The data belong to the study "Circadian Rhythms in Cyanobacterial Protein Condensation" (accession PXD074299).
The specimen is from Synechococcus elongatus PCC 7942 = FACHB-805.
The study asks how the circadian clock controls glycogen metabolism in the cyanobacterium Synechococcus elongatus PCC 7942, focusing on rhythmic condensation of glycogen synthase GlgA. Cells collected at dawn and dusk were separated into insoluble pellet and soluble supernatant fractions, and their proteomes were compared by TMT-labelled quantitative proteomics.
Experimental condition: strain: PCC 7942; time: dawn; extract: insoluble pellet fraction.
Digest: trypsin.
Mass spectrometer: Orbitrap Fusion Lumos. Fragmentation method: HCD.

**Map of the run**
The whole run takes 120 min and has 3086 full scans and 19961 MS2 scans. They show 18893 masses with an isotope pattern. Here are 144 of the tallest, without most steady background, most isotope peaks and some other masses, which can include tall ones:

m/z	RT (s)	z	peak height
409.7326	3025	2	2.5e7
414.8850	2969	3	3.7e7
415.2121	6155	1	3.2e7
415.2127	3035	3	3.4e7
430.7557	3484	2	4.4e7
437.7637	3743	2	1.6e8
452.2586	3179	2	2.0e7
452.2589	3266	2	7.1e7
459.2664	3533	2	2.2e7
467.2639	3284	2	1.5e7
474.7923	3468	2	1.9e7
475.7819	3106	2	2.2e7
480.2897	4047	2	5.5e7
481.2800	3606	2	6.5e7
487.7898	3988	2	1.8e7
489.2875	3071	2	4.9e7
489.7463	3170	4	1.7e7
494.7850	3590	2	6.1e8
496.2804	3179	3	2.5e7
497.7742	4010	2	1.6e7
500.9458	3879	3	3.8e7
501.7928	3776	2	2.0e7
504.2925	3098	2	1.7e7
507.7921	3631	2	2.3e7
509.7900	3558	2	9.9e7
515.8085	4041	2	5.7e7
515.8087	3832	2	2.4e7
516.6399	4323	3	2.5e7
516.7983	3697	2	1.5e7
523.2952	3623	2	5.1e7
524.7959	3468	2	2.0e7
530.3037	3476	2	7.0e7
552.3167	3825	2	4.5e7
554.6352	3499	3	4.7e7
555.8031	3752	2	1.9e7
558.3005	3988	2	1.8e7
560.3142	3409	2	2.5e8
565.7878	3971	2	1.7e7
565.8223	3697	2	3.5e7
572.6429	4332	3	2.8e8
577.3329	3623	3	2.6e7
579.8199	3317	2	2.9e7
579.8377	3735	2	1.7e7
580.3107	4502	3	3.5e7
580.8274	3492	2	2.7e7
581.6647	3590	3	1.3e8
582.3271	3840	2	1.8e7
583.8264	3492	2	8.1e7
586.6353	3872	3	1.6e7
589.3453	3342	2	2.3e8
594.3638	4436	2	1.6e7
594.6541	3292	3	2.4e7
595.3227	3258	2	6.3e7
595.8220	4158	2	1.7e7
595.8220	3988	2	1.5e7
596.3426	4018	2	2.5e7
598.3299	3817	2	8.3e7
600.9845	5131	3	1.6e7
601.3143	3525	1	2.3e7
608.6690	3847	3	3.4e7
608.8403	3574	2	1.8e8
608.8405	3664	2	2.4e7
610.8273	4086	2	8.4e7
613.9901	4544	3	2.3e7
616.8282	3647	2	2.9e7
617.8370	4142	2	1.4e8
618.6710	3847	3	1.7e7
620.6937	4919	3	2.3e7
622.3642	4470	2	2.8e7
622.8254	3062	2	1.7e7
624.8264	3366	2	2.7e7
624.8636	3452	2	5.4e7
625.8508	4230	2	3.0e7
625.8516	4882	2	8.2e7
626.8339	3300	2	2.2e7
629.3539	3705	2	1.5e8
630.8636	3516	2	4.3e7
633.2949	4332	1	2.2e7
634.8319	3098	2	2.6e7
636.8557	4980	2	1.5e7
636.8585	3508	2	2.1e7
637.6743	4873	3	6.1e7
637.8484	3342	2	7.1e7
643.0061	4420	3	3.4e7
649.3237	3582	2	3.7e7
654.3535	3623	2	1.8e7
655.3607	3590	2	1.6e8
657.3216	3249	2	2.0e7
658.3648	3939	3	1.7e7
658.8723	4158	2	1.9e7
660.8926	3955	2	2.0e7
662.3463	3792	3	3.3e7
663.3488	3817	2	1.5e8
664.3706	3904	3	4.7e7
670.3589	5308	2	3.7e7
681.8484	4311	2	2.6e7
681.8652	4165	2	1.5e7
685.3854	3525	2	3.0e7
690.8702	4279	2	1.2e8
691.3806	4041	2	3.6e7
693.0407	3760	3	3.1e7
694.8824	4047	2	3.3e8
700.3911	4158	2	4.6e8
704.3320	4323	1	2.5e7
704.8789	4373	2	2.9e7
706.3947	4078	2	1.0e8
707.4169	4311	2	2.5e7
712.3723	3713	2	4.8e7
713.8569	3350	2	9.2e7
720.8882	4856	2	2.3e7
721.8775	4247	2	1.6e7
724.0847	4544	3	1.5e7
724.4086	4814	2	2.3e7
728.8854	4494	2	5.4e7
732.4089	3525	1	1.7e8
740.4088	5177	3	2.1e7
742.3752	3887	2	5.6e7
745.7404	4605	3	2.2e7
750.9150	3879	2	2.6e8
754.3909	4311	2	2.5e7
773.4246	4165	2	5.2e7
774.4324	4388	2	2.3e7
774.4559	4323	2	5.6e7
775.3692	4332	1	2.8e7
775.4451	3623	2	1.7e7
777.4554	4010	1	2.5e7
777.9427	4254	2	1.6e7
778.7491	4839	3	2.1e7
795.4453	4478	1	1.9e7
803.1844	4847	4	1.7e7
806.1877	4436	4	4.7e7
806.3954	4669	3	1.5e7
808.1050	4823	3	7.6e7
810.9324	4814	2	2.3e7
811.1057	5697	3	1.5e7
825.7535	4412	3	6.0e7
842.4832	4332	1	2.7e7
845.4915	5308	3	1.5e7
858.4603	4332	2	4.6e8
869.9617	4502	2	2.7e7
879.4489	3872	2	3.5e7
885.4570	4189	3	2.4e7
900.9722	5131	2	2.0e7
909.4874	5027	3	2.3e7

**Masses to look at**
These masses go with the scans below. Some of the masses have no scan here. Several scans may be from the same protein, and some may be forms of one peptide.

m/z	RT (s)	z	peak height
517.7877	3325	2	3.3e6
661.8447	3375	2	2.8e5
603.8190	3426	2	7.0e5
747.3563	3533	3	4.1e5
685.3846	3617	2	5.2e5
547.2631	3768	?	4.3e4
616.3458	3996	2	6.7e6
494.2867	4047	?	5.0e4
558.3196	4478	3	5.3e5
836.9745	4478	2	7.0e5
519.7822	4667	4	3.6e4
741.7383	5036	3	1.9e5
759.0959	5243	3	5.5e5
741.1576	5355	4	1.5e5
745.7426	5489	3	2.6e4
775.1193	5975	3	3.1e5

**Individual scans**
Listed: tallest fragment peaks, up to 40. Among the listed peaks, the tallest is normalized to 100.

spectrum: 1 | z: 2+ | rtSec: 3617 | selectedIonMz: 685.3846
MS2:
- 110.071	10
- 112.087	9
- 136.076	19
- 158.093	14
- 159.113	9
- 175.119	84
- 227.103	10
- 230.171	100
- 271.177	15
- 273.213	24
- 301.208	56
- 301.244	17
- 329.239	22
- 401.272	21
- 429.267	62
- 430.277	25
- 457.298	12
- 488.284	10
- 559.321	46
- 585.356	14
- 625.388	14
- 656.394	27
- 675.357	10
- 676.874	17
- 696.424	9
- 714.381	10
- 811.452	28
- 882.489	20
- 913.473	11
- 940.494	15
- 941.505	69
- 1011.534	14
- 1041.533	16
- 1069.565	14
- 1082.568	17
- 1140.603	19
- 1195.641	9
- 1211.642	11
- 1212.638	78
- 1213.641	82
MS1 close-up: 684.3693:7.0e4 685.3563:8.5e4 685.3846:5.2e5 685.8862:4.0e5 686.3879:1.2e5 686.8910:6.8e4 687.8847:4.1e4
Annotated peaks:
- 112.087: immonium R-17
- 158.093: y(1)-17
- 175.119: y(1)
- 230.171: cleaved tag
- 271.177: y(2)-17
- 273.213: a(1)
- 301.208: b(1)
- 401.272: a(2)
- 429.267: b(2)
- 430.277: y(4)
- 559.321: y(5)
- 625.388: b(4)
- 676.874: precursor-17(2+)
- 696.424: b(5)
- 811.452: b(6)
- 940.494: b(7)
- 941.505: y(9)
- 1011.534: b(8)
- 1069.565: y(10)
- 1082.568: b(9)
Top hit: [+229.1629]-AQPVADEAAIR, almost certain

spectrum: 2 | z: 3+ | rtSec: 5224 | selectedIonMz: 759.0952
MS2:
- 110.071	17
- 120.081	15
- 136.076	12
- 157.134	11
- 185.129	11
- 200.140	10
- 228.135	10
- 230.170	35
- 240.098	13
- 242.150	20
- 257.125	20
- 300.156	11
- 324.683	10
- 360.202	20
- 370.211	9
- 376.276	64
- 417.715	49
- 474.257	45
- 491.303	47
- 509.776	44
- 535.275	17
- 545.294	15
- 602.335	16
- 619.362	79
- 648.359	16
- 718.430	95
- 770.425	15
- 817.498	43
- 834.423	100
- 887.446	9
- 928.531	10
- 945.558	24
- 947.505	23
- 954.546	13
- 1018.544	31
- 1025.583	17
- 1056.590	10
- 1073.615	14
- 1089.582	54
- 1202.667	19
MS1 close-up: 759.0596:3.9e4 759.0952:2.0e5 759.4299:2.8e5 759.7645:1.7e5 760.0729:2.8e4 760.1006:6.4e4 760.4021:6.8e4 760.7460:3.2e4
Annotated peaks:
- 157.134: int(LA-28)
- 185.129: int(LA)
- 200.140: int(QV-28)
- 228.135: int(QV)
- 230.170: cleaved tag
- 242.150: int(LQ)
- 257.125: int(QQ)
- 300.156: int(LAD)
- 370.211: int(LQQ)
- 376.276: y(1)
- 491.303: y(2)
- 535.275: b(3)
- 602.335: y(3)-17
- 619.362: y(3)
- 648.359: b(4)
- 718.430: y(4)
- 770.425: b(6)-64
- 817.498: y(5)
- 834.423: b(6)
- 928.531: y(6)-17
- 945.558: y(6)
- 947.505: b(7)
- 954.546: b(8)-64
- 1018.544: b(8)
- 1025.583: b(9)-64
- 1056.590: y(7)-17
- 1073.615: y(7)
- 1089.582: b(9)
- 1202.667: b(10)
Top hit: [+229.1629]-TGM[+15.9949]LADLAALQQVVQDK[+229.1629], almost certain

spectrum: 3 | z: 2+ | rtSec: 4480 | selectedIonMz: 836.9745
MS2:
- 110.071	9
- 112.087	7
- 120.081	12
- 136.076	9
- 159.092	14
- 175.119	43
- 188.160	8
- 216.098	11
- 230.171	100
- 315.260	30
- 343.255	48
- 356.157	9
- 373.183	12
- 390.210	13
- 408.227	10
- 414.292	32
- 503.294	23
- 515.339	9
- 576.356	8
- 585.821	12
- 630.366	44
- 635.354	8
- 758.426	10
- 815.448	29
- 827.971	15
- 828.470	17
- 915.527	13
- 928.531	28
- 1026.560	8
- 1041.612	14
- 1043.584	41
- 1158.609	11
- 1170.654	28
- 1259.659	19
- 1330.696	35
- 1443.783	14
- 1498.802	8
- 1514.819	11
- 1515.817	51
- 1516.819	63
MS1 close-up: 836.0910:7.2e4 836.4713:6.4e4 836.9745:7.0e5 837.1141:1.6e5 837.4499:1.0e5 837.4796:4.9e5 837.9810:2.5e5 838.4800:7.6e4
Annotated peaks:
- 112.087: immonium R-17
- 175.119: y(1)
- 216.098: int(SQ)
- 230.171: cleaved tag
- 315.260: a(1)
- 343.255: b(1)
- 373.183: y(3)-17
- 390.210: y(3)
- 414.292: b(2)
- 503.294: y(4)
- 515.339: b(3)
- 630.366: b(4)
- 758.426: b(5)
- 815.448: b(6)
- 827.971: precursor-18(2+)
- 828.470: precursor-17(2+)
- 915.527: y(8)
- 928.531: b(7)
- 1026.560: y(9)-17
- 1041.612: b(8)
- 1043.584: y(9)
- 1158.609: y(10)
- 1170.654: b(9)
- 1259.659: y(11)
- 1330.696: y(12)
Top hit: [+229.1629]-LATDQGLLEISQR, almost certain

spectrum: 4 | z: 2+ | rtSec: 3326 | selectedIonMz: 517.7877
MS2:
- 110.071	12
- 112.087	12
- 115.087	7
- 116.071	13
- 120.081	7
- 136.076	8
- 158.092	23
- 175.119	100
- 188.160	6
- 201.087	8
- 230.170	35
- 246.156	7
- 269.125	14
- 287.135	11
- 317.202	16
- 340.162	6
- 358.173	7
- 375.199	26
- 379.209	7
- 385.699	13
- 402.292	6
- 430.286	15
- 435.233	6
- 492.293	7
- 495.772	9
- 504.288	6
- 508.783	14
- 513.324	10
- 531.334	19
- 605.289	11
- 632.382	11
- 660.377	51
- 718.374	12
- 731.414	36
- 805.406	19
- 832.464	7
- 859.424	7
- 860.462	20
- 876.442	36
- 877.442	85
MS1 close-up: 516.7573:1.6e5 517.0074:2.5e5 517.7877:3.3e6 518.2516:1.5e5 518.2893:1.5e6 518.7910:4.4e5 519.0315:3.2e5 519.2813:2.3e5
Annotated peaks:
- 112.087: immonium R-17
- 158.092: y(1)-17
- 175.119: y(1)
- 201.087: int(EA)
- 230.170: cleaved tag
- 287.135: y(2)-17
- 317.202: b(1)
- 358.173: y(3)-17
- 375.199: y(3)
- 402.292: a(2)
- 430.286: b(2)
- 508.783: precursor-18(2+)
- 513.324: b(3)-18
- 531.334: b(3)
- 605.289: y(5)
- 632.382: a(4)
- 660.377: b(4)
- 718.374: y(6)
- 731.414: b(5)
- 832.464: a(6)
- 860.462: b(6)
Top hit: [+229.1629]-SLTEAER, almost certain

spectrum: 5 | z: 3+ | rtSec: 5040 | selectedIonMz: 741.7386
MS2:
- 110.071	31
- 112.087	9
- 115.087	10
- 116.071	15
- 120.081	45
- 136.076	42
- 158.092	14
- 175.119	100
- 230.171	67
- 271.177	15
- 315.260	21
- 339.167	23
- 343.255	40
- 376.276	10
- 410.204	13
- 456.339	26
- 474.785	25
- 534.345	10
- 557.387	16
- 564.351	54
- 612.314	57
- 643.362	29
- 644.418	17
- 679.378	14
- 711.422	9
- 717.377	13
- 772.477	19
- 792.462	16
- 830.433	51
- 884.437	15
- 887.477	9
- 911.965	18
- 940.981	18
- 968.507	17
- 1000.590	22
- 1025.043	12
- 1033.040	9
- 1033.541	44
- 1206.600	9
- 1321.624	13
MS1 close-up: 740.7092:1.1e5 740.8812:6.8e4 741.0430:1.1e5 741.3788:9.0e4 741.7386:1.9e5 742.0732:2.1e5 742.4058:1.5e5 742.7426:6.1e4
Annotated peaks:
- 112.087: immonium R-17
- 136.076: immonium Y
- 158.092: y(1)-17
- 175.119: y(1)
- 230.171: cleaved tag
- 271.177: y(2)-17
- 315.260: a(1)
- 343.255: b(1)
- 456.339: b(2)
- 474.785: y(7)(2+)
- 557.387: b(3)
- 564.351: y(4)
- 612.314: y(9)(2+)
- 644.418: b(4)
- 679.378: y(5)
- 772.477: b(5)
- 792.462: y(6)
- 830.433: b(12)(2+)
- 884.437: y(14)(2+)
- 911.965: b(13)(2+)
- 940.981: y(15)(2+)
- 968.507: b(14)(2+)
- 1000.590: b(7)
- 1025.043: b(15)(2+)
- 1206.600: y(9)-17
- 1321.624: y(10)-17
Top hit: [+229.1629]-LITSQLDC[+57.0215]DRLDYLLR, almost certain

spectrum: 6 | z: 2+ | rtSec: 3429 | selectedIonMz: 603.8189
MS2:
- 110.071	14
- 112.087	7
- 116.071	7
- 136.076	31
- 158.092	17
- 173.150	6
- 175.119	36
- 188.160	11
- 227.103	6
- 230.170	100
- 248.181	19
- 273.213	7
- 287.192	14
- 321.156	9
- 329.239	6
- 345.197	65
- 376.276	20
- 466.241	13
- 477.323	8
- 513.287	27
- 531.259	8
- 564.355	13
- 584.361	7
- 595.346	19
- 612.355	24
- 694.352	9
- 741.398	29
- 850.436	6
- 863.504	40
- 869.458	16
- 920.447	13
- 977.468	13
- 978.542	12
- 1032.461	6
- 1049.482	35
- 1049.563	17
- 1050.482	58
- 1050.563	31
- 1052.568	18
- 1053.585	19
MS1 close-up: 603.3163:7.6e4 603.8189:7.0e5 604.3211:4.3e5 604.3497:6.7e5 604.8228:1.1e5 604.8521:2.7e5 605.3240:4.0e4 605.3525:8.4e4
Annotated peaks:
- 112.087: immonium R-17
- 136.076: immonium Y
- 158.092: y(1)-17
- 175.119: y(1)
- 230.170: cleaved tag
- 287.192: b(1)
- 321.156: y(2)-17
- 466.241: y(3)
- 513.287: b(3)
- 584.361: a(4)
- 612.355: b(4)
- 694.352: y(5)
- 741.398: b(5)
- 869.458: b(6)
- 920.447: y(7)
Top hit: [+229.1629]-GPEVEQYR, almost certain

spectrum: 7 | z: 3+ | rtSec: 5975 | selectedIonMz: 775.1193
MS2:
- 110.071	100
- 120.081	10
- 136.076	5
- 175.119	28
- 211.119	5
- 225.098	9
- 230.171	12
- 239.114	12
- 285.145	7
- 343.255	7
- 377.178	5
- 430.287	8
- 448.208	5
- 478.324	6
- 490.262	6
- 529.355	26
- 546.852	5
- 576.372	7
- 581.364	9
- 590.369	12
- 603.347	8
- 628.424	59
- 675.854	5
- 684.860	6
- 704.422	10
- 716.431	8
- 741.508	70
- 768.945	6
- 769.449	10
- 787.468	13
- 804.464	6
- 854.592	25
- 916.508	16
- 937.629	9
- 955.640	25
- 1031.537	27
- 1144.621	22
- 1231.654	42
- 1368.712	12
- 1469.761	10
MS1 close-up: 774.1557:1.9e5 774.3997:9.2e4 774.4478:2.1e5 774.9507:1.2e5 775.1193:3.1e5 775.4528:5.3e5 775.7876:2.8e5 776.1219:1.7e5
Annotated peaks:
- 110.071: immonium H
- 175.119: y(1)
- 211.119: int(TH-28)
- 225.098: int(HS)
- 230.171: cleaved tag
- 239.114: int(TH)
- 343.255: b(1)
- 377.178: y(3)
- 430.287: b(2)
- 490.262: y(4)
- 529.355: b(3)
- 546.852: b(8)(2+)
- 581.364: b(9)-18(2+)
- 590.369: b(9)(2+)
- 603.347: y(5)
- 628.424: b(4)
- 675.854: y(12)-18(2+)
- 684.860: y(12)(2+)
- 704.422: b(11)(2+)
- 716.431: y(6)
- 741.508: b(5)
- 768.945: b(12)(2+)
- 769.449: precursor-17(3+)
- 787.468: y(7)
- 804.464: b(13)(2+)
- 854.592: b(6)
- 916.508: y(8)
- 937.629: b(7)-18
- 955.640: b(7)
- 1031.537: y(9)
- 1144.621: y(10)
- 1231.654: y(11)
- 1368.712: y(12)
- 1469.761: y(13)
Top hit: [+229.1629]-LSVVLITHSIDEALLLSDR, almost certain

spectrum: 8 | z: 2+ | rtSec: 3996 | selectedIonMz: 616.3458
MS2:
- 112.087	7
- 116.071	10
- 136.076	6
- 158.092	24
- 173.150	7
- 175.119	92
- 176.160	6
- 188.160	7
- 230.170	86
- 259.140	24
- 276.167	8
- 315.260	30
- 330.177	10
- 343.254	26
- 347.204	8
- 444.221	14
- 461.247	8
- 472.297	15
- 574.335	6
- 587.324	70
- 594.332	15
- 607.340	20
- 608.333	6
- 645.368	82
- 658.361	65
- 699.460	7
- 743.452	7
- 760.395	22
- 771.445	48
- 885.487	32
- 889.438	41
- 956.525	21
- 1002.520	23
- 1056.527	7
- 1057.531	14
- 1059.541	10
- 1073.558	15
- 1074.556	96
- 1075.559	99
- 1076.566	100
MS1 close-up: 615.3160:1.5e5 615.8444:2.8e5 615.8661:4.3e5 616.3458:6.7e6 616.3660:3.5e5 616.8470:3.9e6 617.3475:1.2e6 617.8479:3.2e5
Annotated peaks:
- 112.087: immonium R-17
- 158.092: y(1)-17
- 175.119: y(1)
- 230.170: cleaved tag
- 259.140: y(2)-17
- 276.167: y(2)
- 315.260: a(1)
- 330.177: y(3)-17
- 343.254: b(1)
- 347.204: y(3)
- 444.221: y(4)-17
- 461.247: y(4)
- 472.297: b(2)
- 574.335: y(5)
- 587.324: b(3)
- 607.340: precursor-18(2+)
- 645.368: y(6)
- 658.361: b(4)
- 743.452: a(5)
- 760.395: y(7)
- 771.445: b(5)
- 885.487: b(6)
- 889.438: y(8)
- 956.525: b(7)
Top hit: [+229.1629]-IEDALNATR, almost certain

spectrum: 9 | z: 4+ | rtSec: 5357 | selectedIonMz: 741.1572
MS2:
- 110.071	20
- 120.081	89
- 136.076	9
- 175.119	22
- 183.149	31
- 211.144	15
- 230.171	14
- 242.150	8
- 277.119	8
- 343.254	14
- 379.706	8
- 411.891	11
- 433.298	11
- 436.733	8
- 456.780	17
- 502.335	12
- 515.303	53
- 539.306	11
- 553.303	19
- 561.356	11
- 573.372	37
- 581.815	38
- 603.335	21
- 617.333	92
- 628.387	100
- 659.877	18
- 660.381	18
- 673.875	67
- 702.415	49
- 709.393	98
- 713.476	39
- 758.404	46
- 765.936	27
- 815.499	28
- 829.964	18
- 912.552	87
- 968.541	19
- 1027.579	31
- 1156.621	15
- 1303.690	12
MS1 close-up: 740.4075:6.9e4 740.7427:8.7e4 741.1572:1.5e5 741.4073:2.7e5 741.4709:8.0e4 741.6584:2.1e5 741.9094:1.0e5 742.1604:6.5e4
Annotated peaks:
- 110.071: immonium H
- 120.081: immonium F
- 136.076: immonium Y
- 175.119: y(1)
- 183.149: int(PL-28)
- 211.144: int(PL)
- 230.171: cleaved tag
- 242.150: int(LQ)
- 277.119: int(FE)
- 343.254: b(1)
- 379.706: b(4)(2+)
- 411.891: b(9)(3+)
- 456.780: y(8)(2+)
- 502.335: y(4)
- 553.303: b(7)(2+)
- 573.372: y(5)
- 581.815: b(8)(2+)
- 617.333: b(9)(2+)
- 673.875: b(10)(2+)
- 702.415: y(6)
- 709.393: b(11)(2+)
- 758.404: b(4)
- 765.936: b(12)(2+)
- 815.499: y(7)
- 829.964: b(13)(2+)
- 912.552: y(8)
- 968.541: b(6)
- 1027.579: y(9)
- 1156.621: y(10)
- 1303.690: y(11)
Top hit: [+229.1629]-IYHDPLHGAIALQFEDPLEATLIR, almost certain

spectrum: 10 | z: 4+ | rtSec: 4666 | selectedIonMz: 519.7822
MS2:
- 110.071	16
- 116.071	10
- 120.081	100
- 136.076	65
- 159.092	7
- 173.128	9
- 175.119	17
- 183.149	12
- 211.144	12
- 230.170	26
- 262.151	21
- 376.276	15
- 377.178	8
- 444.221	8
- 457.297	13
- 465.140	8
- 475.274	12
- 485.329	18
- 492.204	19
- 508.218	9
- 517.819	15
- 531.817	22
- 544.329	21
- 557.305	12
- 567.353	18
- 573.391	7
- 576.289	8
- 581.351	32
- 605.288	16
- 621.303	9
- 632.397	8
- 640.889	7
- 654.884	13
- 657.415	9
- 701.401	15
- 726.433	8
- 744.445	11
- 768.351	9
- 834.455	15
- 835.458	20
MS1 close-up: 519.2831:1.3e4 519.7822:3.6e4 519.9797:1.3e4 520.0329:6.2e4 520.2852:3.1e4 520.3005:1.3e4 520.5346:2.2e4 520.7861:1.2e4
Annotated peaks:
- 110.071: immonium H
- 120.081: immonium F
- 136.076: immonium Y
- 175.119: y(1)
- 230.170: cleaved tag
- 262.151: y(2)
- 377.178: y(3)
- 475.274: b(6)(2+)
- 492.204: y(4)
- 531.817: b(7)(2+)
- 581.351: b(8)(2+)
- 605.288: y(5)
- 654.884: b(9)(2+)
- 768.351: y(6)
Top hit: [+229.1629]-EHRPSLLVFYLDDSR, almost certain

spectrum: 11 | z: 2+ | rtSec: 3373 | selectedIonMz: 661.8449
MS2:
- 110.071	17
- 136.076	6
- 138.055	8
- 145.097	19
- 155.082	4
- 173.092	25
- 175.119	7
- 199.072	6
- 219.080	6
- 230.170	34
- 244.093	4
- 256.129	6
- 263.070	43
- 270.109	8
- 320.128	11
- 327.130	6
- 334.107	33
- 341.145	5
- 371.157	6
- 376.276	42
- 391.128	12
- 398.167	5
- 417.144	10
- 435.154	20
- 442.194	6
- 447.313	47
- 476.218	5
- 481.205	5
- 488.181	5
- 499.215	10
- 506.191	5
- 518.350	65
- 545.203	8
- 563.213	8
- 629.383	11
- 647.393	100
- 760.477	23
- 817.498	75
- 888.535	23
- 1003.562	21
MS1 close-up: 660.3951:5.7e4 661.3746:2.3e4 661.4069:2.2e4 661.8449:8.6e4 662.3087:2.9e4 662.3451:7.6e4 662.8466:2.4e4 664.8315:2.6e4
Annotated peaks:
- 145.097: a(2)
- 155.082: b(2)-18
- 173.092: b(2)
- 219.080: int(AM[+15.9949])
- 230.170: cleaved tag
- 244.093: int(DAG)
- 256.129: b(3)-64
- 263.070: int(M[+15.9949]D)
- 320.128: b(3)
- 334.107: int(AM[+15.9949]D)
- 371.157: b(4)-64
- 376.276: y(1)
- 391.128: int(M[+15.9949]DAG)
- 417.144: b(4)-18
- 435.154: b(4)
- 442.194: b(5)-64
- 447.313: y(2)
- 488.181: b(5)-18
- 499.215: b(6)-64
- 506.191: b(5)
- 518.350: y(3)
- 545.203: b(6)-18
- 563.213: b(6)
- 629.383: y(4)-18
- 647.393: y(4)
- 760.477: y(5)
- 817.498: y(6)
- 888.535: y(7)
- 1003.562: y(8)
Top hit: TAM[+15.9949]DAGIEAAK[+229.1629], almost certain

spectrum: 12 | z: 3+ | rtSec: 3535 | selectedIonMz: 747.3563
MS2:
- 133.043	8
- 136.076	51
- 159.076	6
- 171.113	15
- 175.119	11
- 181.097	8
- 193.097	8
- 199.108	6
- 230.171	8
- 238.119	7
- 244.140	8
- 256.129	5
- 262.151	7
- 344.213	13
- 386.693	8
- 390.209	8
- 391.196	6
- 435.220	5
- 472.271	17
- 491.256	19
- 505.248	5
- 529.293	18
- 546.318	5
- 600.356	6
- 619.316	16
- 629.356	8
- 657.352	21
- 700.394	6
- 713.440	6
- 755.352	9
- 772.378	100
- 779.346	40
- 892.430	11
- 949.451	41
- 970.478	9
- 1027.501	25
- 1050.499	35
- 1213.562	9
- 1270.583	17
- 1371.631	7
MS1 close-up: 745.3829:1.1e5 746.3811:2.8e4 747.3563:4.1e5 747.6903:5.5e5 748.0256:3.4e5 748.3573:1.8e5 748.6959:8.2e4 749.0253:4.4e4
Annotated peaks:
- 133.043: immonium C(cam)
- 136.076: immonium Y
- 159.076: int(TG)
- 171.113: int(GL)
- 175.119: y(1)
- 181.097: int(PT-18)
- 199.108: int(PT)
- 230.171: cleaved tag
- 238.119: int(PTG-18)
- 244.140: y(2)-18
- 256.129: int(PTG)
- 262.151: y(2)
- 344.213: b(1)
- 390.209: y(3)
- 435.220: int(YTGL)
- 472.271: b(2)
- 491.256: y(4)
- 529.293: b(3)
- 619.316: y(5)
- 629.356: a(4)
- 657.352: b(4)
- 755.352: b(5)-17
- 772.378: b(5)
- 779.346: y(6)
- 892.430: y(7)
- 949.451: y(8)
- 970.478: b(7)
- 1027.501: b(8)
- 1050.499: y(9)
- 1213.562: y(10)
- 1270.583: y(11)
- 1371.631: y(12)
Top hit: [+229.1629]-NQGQDPTGYTGLC[+57.0215]QTQSR, almost certain

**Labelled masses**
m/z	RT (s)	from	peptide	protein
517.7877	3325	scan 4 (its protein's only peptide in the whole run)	[+229.1629]-SLTEAER	Heat shock protein DnaJ-like (Q31MA0) (rests on one peptide)
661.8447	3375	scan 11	TAM[+15.9949]DAGIEAAK[+229.1629]	ccmK4
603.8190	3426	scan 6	[+229.1629]-GPEVEQYR	ccmK4
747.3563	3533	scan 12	[+229.1629]-NQGQDPTGYTGLC[+57.0215]QTQSR	Metal dependent phosphohydrolase (Q31KR0)
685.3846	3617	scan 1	[+229.1629]-AQPVADEAAIR	groEL2
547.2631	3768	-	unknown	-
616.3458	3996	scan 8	[+229.1629]-IEDALNATR	groEL2
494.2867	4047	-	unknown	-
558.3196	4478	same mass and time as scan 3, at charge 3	[+229.1629]-LATDQGLLEISQR	Metal dependent phosphohydrolase (Q31KR0)
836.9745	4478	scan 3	[+229.1629]-LATDQGLLEISQR	Metal dependent phosphohydrolase (Q31KR0)
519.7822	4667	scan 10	[+229.1629]-EHRPSLLVFYLDDSR	Thioredoxin domain-containing protein (Q31K50)
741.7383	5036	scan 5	[+229.1629]-LITSQLDC[+57.0215]DRLDYLLR	Metal dependent phosphohydrolase (Q31KR0)
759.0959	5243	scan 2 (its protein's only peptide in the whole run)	[+229.1629]-TGM[+15.9949]LADLAALQQVVQDK[+229.1629]	6-carboxy-5,6,7,8-tetrahydropterin synthase (Q8KPQ0) (rests on one peptide)
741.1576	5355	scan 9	[+229.1629]-IYHDPLHGAIALQFEDPLEATLIR	Metal dependent phosphohydrolase (Q31KR0)
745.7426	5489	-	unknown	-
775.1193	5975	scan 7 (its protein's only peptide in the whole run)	[+229.1629]-LSVVLITHSIDEALLLSDR	cynD (rests on one peptide)

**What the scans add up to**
- Scans 1 and 8: 2 peptides of Chaperonin GroEL 2 (groEL2, Q5N3T6). These scans cover residues 134-144 and 395-403 of its 555 residues.
- Scans 3, 5, 9 and 12: 4 peptides of Metal dependent phosphohydrolase (Synpcc7942_2329, Q31KR0). These scans cover residues 8-31, 164-179, 348-365 and 376-388 of its 424 residues.
- Scans 6 and 11: 2 peptides of Carboxysome shell protein CcmK4 (ccmK4, Q31RK2). These scans cover residues 56-66 and 95-102 of its 113 residues.